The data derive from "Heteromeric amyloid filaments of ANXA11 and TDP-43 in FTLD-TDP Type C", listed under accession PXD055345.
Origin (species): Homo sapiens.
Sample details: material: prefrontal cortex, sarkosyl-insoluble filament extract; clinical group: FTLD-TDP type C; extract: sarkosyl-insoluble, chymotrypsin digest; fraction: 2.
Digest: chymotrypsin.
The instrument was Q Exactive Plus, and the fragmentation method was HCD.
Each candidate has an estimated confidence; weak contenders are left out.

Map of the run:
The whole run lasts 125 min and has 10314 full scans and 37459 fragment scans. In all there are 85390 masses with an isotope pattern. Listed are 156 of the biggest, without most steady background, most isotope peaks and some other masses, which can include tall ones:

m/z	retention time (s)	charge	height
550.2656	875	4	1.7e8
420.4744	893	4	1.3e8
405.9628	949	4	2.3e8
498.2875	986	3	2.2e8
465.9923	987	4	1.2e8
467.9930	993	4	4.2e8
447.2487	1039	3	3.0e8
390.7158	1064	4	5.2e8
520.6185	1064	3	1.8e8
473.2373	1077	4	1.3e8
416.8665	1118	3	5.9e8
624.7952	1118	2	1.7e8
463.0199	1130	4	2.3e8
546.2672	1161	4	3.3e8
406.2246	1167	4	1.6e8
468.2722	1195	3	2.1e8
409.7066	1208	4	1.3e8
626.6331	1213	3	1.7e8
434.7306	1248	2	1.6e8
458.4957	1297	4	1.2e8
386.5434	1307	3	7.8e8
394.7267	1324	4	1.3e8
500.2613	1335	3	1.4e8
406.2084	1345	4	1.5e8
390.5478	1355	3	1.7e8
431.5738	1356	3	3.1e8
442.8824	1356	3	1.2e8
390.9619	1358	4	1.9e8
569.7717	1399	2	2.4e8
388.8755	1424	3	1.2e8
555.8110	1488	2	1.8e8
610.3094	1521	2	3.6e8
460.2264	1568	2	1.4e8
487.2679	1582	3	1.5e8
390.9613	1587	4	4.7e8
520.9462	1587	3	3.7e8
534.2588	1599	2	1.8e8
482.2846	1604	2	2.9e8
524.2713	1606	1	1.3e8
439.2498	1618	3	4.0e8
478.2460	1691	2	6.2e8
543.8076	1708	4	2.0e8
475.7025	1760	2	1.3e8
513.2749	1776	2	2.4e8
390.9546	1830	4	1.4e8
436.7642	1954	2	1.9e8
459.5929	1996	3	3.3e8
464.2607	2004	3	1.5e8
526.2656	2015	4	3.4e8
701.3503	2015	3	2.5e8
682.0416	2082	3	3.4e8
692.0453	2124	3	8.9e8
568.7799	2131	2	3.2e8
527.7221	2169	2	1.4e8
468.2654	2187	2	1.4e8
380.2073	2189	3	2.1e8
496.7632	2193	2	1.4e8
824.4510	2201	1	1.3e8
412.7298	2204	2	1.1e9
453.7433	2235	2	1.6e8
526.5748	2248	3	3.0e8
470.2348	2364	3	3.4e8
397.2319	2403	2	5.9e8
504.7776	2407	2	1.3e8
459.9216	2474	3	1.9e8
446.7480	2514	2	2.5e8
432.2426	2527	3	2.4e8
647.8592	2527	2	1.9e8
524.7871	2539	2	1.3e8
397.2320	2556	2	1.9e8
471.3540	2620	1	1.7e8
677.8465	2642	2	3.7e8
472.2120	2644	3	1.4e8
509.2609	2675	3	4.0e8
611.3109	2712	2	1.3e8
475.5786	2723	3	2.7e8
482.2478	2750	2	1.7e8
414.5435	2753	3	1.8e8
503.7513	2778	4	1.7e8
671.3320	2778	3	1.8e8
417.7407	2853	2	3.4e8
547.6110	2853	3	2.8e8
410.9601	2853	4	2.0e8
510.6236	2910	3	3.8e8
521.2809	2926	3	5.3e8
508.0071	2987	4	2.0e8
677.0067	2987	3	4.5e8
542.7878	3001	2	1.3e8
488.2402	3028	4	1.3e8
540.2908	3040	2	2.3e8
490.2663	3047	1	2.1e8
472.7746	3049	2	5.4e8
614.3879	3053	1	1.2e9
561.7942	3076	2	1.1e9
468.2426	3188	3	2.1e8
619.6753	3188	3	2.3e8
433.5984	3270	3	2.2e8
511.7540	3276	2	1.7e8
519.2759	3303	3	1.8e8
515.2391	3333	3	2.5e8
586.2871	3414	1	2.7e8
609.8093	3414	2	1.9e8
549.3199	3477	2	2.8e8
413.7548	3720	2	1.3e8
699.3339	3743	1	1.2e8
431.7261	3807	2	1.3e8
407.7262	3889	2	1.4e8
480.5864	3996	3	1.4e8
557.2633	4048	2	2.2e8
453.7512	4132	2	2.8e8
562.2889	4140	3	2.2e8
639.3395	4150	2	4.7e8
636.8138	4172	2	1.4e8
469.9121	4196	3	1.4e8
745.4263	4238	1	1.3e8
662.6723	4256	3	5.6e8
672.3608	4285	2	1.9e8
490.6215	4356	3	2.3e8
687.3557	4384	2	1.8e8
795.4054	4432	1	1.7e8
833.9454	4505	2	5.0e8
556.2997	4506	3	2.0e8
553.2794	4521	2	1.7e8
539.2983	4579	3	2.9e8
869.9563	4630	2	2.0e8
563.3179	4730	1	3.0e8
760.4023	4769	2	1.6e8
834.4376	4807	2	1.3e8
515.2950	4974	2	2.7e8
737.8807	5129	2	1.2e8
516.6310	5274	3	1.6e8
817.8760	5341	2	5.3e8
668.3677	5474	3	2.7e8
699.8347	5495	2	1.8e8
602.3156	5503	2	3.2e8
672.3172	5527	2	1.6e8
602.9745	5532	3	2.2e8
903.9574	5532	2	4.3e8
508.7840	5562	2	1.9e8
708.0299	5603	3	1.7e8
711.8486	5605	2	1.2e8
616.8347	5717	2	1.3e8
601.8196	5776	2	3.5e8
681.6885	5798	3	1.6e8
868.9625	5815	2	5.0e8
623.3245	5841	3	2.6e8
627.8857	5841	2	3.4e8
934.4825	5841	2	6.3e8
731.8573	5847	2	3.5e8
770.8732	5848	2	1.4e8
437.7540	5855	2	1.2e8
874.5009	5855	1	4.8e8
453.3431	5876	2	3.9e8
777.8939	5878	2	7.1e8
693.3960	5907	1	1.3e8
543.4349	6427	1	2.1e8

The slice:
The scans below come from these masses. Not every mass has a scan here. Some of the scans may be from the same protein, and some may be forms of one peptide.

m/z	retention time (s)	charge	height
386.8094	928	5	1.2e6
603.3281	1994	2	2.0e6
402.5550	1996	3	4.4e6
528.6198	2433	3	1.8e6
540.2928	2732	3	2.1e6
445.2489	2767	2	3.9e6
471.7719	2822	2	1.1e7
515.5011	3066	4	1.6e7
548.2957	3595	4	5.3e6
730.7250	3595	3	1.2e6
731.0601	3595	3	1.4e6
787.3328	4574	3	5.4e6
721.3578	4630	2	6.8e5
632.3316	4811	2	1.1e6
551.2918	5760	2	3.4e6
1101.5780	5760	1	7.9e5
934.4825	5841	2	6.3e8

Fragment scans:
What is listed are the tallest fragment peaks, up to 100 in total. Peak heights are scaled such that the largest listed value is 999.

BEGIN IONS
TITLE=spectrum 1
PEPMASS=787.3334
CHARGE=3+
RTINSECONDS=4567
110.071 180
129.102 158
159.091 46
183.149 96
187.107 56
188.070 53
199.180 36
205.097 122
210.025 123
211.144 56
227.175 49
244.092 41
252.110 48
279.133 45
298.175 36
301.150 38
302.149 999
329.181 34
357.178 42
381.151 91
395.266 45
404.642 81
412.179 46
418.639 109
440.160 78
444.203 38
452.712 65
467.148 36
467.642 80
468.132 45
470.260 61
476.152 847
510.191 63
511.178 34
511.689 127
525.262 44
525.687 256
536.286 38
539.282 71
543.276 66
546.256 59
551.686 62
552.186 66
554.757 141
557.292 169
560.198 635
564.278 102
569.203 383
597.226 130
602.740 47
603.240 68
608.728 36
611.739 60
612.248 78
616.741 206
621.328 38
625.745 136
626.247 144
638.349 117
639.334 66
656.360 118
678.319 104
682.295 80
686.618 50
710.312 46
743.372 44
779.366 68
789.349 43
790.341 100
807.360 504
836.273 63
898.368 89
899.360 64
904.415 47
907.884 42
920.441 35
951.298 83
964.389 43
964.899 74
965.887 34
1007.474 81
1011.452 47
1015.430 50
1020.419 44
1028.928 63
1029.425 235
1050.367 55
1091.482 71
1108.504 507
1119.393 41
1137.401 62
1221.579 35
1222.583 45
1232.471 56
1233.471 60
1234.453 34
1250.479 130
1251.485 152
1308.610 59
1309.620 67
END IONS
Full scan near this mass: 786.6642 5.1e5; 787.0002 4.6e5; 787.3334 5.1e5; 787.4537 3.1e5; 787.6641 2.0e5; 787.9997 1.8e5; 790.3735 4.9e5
Identified fragments: no ion series assigned
Interpretation: no reliable match

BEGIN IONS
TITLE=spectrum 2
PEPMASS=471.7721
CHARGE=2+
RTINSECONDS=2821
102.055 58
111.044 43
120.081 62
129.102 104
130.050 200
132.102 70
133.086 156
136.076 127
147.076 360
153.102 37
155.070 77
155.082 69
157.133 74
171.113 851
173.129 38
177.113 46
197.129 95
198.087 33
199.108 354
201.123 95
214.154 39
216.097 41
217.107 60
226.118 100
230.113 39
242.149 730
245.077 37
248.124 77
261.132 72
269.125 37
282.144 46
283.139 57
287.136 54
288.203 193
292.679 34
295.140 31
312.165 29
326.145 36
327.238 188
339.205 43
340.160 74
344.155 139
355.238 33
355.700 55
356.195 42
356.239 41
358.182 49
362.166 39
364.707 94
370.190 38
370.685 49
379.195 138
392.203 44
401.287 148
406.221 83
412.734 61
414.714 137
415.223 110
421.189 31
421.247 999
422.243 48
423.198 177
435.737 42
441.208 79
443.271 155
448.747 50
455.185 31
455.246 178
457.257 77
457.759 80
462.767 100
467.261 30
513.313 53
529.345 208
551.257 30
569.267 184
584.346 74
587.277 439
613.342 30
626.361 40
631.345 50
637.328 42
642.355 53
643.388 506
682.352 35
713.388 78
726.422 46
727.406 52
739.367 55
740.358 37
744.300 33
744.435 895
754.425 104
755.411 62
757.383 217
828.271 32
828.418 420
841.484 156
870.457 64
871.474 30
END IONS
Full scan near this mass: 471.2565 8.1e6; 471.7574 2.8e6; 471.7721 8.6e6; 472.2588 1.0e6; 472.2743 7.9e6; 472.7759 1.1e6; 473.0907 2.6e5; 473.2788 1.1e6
Identified fragments:
- y1, 132.102
- y2, 288.203
- y3, 401.287
- y4, 529.345
- y5, 643.388
- y6, 744.435
- y7, 841.484
- y7^2+, 421.247
- b2, 199.108
- b7^2+, 406.221
- y5-17, 626.361
- y6-18, 726.422
- y6-17, 727.406
- y7-17^2+, 412.734
- b3-18, 282.144
- b6-18, 637.328
- a2, 171.113
- p-18^2+, 462.767
- internal-TNQ-18, 326.145
- internal-TNQ, 344.155
- internal-NQI, 356.195
- internal-PTNQ, 441.208
Interpretation: TPTNQIRL
Confidence: 99%
Protein: Ribosome maturation protein SBDS (SBDS, Q9Y3A5)

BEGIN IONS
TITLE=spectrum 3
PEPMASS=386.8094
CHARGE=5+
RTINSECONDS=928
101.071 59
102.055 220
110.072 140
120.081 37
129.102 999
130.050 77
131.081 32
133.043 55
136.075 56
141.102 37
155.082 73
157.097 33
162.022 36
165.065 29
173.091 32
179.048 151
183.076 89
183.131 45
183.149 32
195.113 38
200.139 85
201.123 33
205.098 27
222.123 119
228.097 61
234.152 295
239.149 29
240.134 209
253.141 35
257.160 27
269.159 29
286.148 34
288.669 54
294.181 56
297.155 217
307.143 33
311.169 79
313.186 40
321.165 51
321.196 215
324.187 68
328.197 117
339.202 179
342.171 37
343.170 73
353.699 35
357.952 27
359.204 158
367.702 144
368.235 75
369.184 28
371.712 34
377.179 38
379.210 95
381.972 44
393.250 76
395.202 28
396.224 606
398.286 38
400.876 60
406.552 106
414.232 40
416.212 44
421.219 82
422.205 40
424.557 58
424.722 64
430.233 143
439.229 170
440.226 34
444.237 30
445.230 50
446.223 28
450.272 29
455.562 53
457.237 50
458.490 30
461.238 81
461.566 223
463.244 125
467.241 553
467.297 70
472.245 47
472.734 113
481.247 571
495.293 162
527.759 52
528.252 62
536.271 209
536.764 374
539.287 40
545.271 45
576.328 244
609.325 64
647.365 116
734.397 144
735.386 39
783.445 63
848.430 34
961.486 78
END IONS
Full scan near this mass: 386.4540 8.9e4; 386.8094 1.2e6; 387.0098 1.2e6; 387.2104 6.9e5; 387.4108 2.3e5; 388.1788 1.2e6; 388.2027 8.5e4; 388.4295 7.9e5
Identified fragments: no ion series assigned
Interpretation: unassigned

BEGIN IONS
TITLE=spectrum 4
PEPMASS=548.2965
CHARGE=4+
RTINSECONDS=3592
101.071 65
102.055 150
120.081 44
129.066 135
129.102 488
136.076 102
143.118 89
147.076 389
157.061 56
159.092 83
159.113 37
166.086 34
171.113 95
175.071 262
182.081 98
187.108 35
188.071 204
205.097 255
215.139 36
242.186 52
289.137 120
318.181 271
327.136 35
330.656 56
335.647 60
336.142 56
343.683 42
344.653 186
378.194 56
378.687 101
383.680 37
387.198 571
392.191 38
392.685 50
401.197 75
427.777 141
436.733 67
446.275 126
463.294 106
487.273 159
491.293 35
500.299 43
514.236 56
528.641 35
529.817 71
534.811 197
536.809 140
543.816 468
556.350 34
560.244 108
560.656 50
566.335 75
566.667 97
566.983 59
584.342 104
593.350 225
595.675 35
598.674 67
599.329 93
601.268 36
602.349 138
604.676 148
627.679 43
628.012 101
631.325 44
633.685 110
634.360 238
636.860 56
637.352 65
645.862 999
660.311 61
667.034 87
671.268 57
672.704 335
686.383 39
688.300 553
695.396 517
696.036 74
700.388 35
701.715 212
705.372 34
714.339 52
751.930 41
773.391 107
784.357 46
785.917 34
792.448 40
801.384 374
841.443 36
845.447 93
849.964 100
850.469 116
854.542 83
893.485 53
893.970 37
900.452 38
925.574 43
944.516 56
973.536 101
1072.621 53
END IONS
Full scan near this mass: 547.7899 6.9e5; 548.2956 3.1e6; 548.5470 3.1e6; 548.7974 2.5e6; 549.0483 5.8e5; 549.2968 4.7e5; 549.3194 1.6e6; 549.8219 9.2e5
Identified fragments:
- y1, 205.097
- y2, 318.181
- y3, 446.275
- y10^2+, 602.349
- y11^2+, 645.862
- y12^2+, 695.396
- y16^3+, 634.360
- y17^3+, 672.704
- y18^3+, 701.715
- b2, 175.071
- b5, 560.244
- b6, 688.300
- b6^2+, 344.653
- b7, 801.384
- b7^2+, 401.197
- b8, 900.452
- y11-18^2+, 636.860
- y11-17^2+, 637.352
- b2-18, 157.061
- b6-17, 671.268
- b6-18^2+, 335.647
- b6-17^2+, 336.142
- b7-17, 784.357
- b7-18^2+, 392.191
- b7-17^2+, 392.685
- a2, 147.076
- a7, 773.391
- internal-VS-28, 159.113
- internal-VS, 187.108
- internal-TI, 215.139
- internal-IK, 242.186
- internal-DNRQ, 514.236
- imm. Q, 101.071
- imm. W, 159.092
Interpretation: SSDNRQIVSGSRDKTIKLW
Confidence: 99%
Protein: Small ribosomal subunit protein RACK1 (RACK1, P63244)

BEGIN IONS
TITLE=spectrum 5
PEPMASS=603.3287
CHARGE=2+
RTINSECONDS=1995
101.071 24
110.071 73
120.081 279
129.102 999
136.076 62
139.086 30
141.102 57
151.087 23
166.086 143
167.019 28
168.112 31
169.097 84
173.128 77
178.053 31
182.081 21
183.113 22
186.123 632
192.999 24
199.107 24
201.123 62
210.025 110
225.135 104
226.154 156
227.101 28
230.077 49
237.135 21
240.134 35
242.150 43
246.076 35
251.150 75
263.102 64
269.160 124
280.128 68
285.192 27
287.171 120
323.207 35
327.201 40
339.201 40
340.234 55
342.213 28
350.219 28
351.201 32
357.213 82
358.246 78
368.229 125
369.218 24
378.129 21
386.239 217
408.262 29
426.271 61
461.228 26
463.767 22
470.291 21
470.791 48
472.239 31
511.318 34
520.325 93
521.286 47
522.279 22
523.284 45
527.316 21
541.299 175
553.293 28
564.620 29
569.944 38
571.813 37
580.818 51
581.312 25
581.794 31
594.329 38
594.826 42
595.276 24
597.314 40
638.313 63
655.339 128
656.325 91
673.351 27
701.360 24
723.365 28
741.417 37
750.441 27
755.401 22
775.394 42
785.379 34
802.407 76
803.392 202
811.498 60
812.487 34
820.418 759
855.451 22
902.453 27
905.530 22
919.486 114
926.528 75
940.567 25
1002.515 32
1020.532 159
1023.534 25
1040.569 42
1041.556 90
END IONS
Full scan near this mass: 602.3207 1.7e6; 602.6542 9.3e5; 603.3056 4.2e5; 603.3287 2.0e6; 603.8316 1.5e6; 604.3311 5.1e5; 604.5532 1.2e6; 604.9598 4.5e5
Identified fragments:
- y1, 166.086
- y2, 280.128
- y5, 595.276
- y6, 723.365
- y7, 820.418
- y8, 919.486
- y9, 1020.532
- b2, 186.123
- b3, 287.171
- b4, 386.239
- b5^2+, 242.150
- b8, 811.498
- b9, 926.528
- b9^2+, 463.767
- b10, 1040.569
- y2-17, 263.102
- y3-17, 378.129
- y7-18, 802.407
- y7-17, 803.392
- y8-17, 902.453
- y9-18, 1002.515
- b2-18, 168.112
- b2-17, 169.097
- b3-18, 269.160
- b4-18, 368.229
- a4, 358.246
- p-18^2+, 594.329
- internal-TV-28, 173.128
- internal-TV-18, 183.113
- internal-TV, 201.123
- internal-PK, 226.154
- internal-DN, 230.077
- internal-PKT, 327.201
- internal-KTVP, 426.271
- internal-PKTVD, 541.299
- internal-PKTVDN, 655.339
- imm. F, 120.081
- p-18^2+ iso1, 594.826
Interpretation: GKTVPKTVDNF
Confidence: 99%
Protein: Peptidyl-prolyl cis-trans isomerase B (PPIB, P23284)

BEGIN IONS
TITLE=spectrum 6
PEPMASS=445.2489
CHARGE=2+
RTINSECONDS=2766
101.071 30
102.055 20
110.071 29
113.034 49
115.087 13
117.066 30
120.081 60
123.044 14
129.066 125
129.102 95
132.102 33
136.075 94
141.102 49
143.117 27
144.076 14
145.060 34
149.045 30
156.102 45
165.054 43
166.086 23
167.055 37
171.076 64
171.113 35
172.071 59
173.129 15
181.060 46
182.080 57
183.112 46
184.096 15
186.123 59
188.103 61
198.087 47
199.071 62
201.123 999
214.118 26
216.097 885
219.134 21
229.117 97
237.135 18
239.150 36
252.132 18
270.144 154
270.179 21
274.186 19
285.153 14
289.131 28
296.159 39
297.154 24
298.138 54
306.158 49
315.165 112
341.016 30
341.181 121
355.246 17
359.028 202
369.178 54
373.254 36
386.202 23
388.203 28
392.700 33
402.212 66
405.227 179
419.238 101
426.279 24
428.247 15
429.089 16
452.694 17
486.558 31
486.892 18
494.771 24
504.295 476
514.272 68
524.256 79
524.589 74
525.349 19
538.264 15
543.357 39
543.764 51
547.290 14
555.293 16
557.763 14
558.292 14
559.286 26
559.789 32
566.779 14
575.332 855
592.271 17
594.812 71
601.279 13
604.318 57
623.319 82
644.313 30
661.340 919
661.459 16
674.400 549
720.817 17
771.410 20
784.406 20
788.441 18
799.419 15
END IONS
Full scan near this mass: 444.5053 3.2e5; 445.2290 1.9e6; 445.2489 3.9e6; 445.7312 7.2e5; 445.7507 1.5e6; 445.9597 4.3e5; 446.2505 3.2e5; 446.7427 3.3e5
Identified fragments:
- y2, 306.158
- y3, 405.227
- y4, 504.295
- y5, 575.332
- y6, 674.400
- y7, 788.441
- b2, 216.097
- b3, 315.165
- b4, 386.202
- y2-17, 289.131
- y3-17, 388.203
- y7-17, 771.410
- b2-18, 198.087
- b2-17, 199.071
- b3-18, 297.154
- b3-17, 298.138
- b4-17, 369.178
- a2, 188.103
- internal-VA-28, 143.117
- internal-VA, 171.113
- internal-NV-28, 186.123
- internal-NV, 214.118
- internal-VAV, 270.179
- internal-NVA, 285.153
- internal-VVR, 355.246
- internal-AVVR, 426.279
Interpretation: TNVAVVRM
Confidence: 99%
Protein: Ribosome maturation protein SBDS (SBDS, Q9Y3A5)

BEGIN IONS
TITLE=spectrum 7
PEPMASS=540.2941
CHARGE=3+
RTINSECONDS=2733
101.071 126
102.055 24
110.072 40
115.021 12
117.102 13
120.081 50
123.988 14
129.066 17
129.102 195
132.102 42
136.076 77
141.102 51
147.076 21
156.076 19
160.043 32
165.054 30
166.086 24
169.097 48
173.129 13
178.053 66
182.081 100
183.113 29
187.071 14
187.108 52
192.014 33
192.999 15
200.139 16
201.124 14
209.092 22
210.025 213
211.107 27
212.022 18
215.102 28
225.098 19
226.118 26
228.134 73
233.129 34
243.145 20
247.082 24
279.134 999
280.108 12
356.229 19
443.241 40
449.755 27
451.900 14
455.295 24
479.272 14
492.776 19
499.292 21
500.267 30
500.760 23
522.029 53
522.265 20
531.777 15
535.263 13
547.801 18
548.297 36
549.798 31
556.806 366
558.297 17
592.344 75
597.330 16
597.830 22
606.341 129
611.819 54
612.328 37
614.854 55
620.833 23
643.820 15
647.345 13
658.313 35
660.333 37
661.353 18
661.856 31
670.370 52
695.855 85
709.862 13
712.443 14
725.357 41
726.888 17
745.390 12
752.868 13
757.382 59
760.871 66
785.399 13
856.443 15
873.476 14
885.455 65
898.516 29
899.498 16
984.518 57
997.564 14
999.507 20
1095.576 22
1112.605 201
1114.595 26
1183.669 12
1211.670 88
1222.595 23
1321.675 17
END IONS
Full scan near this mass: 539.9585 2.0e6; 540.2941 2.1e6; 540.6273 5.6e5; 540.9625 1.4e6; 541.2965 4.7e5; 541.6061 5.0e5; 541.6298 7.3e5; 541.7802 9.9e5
Identified fragments:
- y1, 182.081
- y2, 279.134
- b2, 228.134
- b3, 356.229
- b4, 455.295
- b6, 712.443
- b8, 898.516
- b8^2+, 449.755
- b9^2+, 499.292
- b10, 1112.605
- b10^2+, 556.806
- b11, 1211.670
- b11^2+, 606.341
- b12^2+, 670.370
- b2-17, 211.107
- b10-17, 1095.576
- b10-18^2+, 547.801
- b10-17^2+, 548.297
- b11-18^2+, 597.330
- b11-17^2+, 597.830
- b12-17^2+, 661.856
- a2, 200.139
- internal-VT-28, 173.129
- internal-VT-18, 183.113
- internal-AD, 187.071
- internal-DV-28, 187.108
- internal-VT, 201.124
- internal-DV, 215.102
- internal-QP, 226.118
- internal-NK, 243.145
- imm. Q, 101.071
- imm. Y, 136.076
Interpretation: INKVTRADVDVQPY selected as M+1
Confidence: 99%
Protein: GTP-binding protein 4 (GTPBP4, Q9BZE4)

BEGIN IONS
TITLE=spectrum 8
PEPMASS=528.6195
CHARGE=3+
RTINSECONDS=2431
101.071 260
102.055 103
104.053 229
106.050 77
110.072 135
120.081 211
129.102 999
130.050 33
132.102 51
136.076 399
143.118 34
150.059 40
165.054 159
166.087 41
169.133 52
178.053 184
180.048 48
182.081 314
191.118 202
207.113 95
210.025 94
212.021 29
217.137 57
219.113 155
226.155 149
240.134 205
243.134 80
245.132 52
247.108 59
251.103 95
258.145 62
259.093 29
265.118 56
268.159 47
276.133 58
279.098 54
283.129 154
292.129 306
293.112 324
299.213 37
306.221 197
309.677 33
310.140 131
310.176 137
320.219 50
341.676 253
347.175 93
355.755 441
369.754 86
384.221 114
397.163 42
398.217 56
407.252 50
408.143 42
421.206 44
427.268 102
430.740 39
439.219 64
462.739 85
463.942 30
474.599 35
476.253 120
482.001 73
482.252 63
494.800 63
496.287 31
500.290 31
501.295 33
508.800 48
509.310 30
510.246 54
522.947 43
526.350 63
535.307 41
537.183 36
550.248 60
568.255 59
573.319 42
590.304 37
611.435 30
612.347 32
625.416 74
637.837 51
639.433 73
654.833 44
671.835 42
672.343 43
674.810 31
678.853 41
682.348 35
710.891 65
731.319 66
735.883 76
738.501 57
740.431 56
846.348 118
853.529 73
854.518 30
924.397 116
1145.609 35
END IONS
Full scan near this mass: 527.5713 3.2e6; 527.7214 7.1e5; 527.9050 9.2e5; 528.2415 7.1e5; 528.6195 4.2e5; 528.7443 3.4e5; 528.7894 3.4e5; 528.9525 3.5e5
Identified fragments:
- y1, 182.081
- y2, 310.176
- y3, 439.219
- y4, 568.255
- y5, 731.319
- y6, 846.348
- y10^2+, 671.835
- y11^2+, 735.883
- b4, 526.350
- b5, 639.433
- b5^2+, 320.219
- b6, 738.501
- b6^2+, 369.754
- b7, 853.529
- b7^2+, 427.268
- b8^2+, 508.800
- b9, 1145.609
- b9^2+, 573.319
- b10^2+, 637.837
- y3-18, 421.206
- y4-18, 550.248
- b4-17, 509.310
- b8-17^2+, 500.290
- a5, 611.435
- p-17^3+, 522.947
- internal-DYE, 408.143
- internal-DYEE, 537.183
- imm. Q, 101.071
- imm. E, 102.055
- imm. Y, 136.076
Interpretation: IKRQLVDYEEKY
Confidence: 99%
Protein: Vacuolar protein sorting-associated protein 53 homolog (VPS53, Q5VIR6)

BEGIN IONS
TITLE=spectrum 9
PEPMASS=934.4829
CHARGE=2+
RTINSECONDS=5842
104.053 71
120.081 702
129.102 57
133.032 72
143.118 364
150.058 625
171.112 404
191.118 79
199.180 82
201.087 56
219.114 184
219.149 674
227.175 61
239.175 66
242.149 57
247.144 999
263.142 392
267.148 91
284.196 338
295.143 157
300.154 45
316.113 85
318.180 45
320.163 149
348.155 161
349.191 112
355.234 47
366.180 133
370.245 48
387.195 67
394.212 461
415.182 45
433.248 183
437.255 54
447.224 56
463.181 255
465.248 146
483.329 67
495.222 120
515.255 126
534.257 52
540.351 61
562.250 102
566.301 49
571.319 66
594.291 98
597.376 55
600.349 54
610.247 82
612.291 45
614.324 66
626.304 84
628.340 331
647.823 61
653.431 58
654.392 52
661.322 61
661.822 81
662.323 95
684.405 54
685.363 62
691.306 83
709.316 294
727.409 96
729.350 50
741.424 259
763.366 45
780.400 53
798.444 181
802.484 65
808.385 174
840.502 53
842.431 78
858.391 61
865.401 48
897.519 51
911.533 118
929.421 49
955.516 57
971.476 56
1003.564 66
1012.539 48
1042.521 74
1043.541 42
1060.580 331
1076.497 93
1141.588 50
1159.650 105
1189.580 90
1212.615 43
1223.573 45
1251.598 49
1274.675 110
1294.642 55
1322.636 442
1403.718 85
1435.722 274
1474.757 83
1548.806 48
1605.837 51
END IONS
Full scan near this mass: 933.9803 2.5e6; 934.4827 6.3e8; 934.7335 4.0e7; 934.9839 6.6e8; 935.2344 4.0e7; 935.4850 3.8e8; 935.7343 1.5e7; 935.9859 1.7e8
Identified fragments: no ion series assigned
Interpretation: unidentified

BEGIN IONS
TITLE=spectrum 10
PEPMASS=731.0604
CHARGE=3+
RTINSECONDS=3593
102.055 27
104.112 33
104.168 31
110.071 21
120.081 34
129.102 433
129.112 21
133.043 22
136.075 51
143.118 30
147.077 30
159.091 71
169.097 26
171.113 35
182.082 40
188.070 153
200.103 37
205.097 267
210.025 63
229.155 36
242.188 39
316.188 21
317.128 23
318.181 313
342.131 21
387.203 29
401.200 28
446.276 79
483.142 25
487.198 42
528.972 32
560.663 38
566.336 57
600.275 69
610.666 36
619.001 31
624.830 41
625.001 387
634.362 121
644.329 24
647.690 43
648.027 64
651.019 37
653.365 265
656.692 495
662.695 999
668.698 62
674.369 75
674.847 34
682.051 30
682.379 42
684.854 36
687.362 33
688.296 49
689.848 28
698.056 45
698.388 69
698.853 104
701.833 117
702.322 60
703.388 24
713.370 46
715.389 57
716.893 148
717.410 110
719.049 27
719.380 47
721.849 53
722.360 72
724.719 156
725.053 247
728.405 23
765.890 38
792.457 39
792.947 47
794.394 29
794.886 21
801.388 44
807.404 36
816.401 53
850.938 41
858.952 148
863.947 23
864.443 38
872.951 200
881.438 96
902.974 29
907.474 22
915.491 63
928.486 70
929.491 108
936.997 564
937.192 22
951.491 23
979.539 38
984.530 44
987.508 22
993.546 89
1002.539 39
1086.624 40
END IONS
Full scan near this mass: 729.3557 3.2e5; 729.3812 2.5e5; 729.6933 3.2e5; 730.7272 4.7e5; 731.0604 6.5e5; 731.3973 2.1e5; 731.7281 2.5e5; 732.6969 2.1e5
Identified fragments:
- y1, 205.097
- y2, 318.181
- y3, 446.276
- y16^3+, 634.362
- b6, 688.296
- b7, 801.388
- b7^2+, 401.200
- b12^2+, 644.329
- b13^2+, 701.833
- b14^2+, 765.890
- b15^2+, 816.401
- b16^2+, 872.951
- b17^2+, 936.997
- b18^2+, 993.546
- b15-18^2+, 807.404
- b16-18^2+, 863.947
- b16-17^2+, 864.443
- b17-17^2+, 928.486
- b18-18^2+, 984.530
- a2, 147.077
- p-18^3+, 724.719
- p-17^3+, 725.053
- imm. R, 129.112
- imm. W, 159.091
Interpretation: SSDNRQIVSGSRDKTIKLW selected as M+1
Confidence: 99%
Protein: Small ribosomal subunit protein RACK1 (RACK1, P63244)

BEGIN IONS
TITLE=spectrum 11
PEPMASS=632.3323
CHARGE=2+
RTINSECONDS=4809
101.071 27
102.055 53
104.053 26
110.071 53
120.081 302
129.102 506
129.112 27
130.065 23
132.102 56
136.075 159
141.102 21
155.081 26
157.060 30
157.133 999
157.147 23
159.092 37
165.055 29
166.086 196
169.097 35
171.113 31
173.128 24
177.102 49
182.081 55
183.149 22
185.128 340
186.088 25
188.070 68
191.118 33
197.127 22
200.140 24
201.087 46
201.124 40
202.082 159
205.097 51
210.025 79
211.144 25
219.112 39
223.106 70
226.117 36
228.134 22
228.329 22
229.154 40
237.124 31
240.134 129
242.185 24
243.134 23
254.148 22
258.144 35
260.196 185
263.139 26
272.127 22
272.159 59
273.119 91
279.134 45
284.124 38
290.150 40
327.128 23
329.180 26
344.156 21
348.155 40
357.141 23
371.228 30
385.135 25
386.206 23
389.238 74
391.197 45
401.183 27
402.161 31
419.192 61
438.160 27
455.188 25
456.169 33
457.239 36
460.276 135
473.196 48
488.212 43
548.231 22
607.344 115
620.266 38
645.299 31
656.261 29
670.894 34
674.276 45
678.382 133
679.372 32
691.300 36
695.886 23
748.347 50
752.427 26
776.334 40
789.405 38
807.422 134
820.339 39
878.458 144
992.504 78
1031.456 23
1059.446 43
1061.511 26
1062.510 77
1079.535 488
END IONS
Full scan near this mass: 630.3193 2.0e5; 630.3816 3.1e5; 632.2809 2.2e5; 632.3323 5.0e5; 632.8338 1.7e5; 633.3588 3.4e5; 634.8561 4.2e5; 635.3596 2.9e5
Identified fragments:
- y1, 132.102
- y2, 260.196
- y3, 389.238
- y4, 460.276
- y5, 607.344
- y6, 678.382
- y7, 807.422
- y8, 878.458
- y9, 992.504
- y10, 1079.535
- b2, 185.128
- b3, 272.159
- b4, 386.206
- b5, 457.239
- y2-18, 242.185
- y3-18, 371.228
- y7-18, 789.405
- y10-17, 1062.510
- b3-18, 254.148
- a2, 157.133
- internal-IS-28, 173.128
- internal-NA, 186.088
- internal-AF-28, 191.118
- internal-AE, 201.087
- internal-IS, 201.124
- internal-SN, 202.082
- internal-AF, 219.112
- internal-EK-18, 240.134
- internal-EK, 258.144
- internal-SNA, 273.119
- internal-AFA, 290.150
- internal-AEK, 329.180
- internal-EAF, 348.155
- internal-SNAE, 402.161
- internal-AEAF, 419.192
- imm. E, 102.055
- imm. F, 120.081
Interpretation: AISNAEAFAEKL
Confidence: 99%
Protein: Exocyst complex component 1 (EXOC1, Q9NV70)

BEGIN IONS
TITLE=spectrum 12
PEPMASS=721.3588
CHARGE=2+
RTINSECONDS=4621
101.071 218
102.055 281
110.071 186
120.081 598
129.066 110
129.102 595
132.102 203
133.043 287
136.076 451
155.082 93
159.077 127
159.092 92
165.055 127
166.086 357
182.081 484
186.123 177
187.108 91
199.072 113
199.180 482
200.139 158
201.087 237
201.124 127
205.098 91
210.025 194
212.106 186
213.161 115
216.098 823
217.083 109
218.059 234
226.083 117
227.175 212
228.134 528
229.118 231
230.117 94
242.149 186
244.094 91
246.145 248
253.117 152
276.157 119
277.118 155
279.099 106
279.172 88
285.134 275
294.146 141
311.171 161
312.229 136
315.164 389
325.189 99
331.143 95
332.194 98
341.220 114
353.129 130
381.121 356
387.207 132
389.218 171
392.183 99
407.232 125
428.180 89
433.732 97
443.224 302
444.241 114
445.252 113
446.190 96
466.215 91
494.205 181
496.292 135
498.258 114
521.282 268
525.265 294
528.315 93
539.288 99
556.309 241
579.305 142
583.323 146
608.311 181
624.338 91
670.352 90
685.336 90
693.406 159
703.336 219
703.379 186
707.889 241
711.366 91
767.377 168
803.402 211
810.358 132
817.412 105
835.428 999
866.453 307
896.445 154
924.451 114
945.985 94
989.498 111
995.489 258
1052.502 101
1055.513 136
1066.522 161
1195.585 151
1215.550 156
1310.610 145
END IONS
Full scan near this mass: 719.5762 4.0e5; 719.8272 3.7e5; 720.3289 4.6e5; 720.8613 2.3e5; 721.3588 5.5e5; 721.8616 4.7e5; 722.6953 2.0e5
Identified fragments:
- y1, 166.086
- y2, 253.117
- y5, 525.265
- y6, 624.338
- y8, 835.428
- y10, 1055.513
- y11, 1215.550
- b2, 227.175
- b3, 387.207
- y8-18, 817.412
- y12-18, 1310.610
- a2, 199.180
- internal-PNV, 311.171
- internal-LC[Carbamidomethyl]G, 331.143
- internal-C[Carbamidomethyl]GY, 381.121
- internal-LC[Carbamidomethyl]GY, 494.205
- internal-PNVGKS, 583.323
- imm. F, 120.081
- imm. C(cam), 133.043
- imm. Y, 136.076
Interpretation: LLC[Carbamidomethyl]GYPNVGKSSF
Confidence: 99%
Protein: GTP-binding protein 4 (GTPBP4, Q9BZE4)

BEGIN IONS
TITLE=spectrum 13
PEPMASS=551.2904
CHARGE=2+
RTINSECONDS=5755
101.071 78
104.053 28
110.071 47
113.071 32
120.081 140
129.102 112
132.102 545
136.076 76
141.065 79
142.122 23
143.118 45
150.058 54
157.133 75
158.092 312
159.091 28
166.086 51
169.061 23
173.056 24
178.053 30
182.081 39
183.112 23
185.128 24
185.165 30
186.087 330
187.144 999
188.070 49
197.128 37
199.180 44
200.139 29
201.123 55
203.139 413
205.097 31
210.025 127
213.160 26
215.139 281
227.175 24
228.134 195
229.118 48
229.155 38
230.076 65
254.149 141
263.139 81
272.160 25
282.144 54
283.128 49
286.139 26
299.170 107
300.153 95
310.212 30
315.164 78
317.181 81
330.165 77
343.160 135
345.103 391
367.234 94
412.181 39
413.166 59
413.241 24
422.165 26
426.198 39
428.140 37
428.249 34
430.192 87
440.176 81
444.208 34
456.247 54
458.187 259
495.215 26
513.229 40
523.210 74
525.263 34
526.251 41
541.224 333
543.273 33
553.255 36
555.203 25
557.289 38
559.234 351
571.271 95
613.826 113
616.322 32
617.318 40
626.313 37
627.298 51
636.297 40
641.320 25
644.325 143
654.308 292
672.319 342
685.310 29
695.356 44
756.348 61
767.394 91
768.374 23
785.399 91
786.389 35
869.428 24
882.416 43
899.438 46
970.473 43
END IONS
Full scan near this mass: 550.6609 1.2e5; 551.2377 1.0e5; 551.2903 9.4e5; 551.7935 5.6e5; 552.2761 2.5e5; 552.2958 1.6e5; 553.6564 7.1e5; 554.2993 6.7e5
Identified fragments:
- y1, 132.102
- y2, 203.139
- y3, 317.181
- b2, 215.139
- b3, 330.165
- b5, 444.208
- b6, 559.234
- b7, 672.319
- b8, 785.399
- b9, 899.438
- b10, 970.473
- y2-18, 185.128
- y3-18, 299.170
- y3-17, 300.153
- y4-17, 413.241
- y9-18, 869.428
- b2-18, 197.128
- b5-18, 426.198
- b6-18, 541.224
- b7-18, 654.308
- b8-18, 767.394
- b9-17, 882.416
- a2, 187.144
- a7, 644.325
- internal-NA-28, 158.092
- internal-DG, 173.056
- internal-NA, 186.087
- internal-II-28, 199.180
- internal-IN-28, 200.139
- internal-LD-28, 201.123
- internal-II, 227.175
- internal-IN, 228.134
- internal-LD, 229.118
- internal-DGG, 230.076
- internal-LDG, 286.139
- internal-LDGG, 343.160
- internal-DGGD, 345.103
- internal-DIIN, 456.247
Interpretation: TLDGGDIINAL
Confidence: 99%
Protein: Small ribosomal subunit protein RACK1 (RACK1, P63244)

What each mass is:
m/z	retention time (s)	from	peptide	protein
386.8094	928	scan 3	no label	-
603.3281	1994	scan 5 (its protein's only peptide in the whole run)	GKTVPKTVDNF	PPIB (rests on one peptide)
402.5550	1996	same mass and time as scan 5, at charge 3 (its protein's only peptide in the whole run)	GKTVPKTVDNF	PPIB (rests on one peptide)
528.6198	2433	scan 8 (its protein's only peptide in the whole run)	IKRQLVDYEEKY	VPS53 (rests on one peptide)
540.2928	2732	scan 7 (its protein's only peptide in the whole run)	INKVTRADVDVQPY selected as M+1	GTPBP4 (rests on one peptide)
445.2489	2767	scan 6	TNVAVVRM	SBDS
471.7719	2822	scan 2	TPTNQIRL	SBDS
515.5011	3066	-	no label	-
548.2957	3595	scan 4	SSDNRQIVSGSRDKTIKLW	RACK1
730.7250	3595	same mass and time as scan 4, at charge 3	SSDNRQIVSGSRDKTIKLW	RACK1
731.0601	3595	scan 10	SSDNRQIVSGSRDKTIKLW selected as M+1	RACK1
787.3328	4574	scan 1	no label	-
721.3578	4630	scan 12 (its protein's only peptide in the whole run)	LLC[Carbamidomethyl]GYPNVGKSSF	GTPBP4 (rests on one peptide)
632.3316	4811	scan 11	AISNAEAFAEKL	EXOC1
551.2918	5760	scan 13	TLDGGDIINAL	RACK1
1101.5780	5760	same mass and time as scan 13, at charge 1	TLDGGDIINAL	RACK1
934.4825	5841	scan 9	no label	-

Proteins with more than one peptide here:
- Scans 2 and 6: 2 peptides of Ribosome maturation protein SBDS (SBDS, Q9Y3A5). These scans cover residues 5-20 of its 250 residues.
- Scans 4, 10 and 13: 2 peptides of Small ribosomal subunit protein RACK1 (RACK1, P63244). These scans cover residues 114-132 and 229-239 of its 317 residues.
- Scans 7 and 12: 2 peptides of GTP-binding protein 4 (GTPBP4, Q9BZE4). These scans cover residues 172-198 of its 634 residues.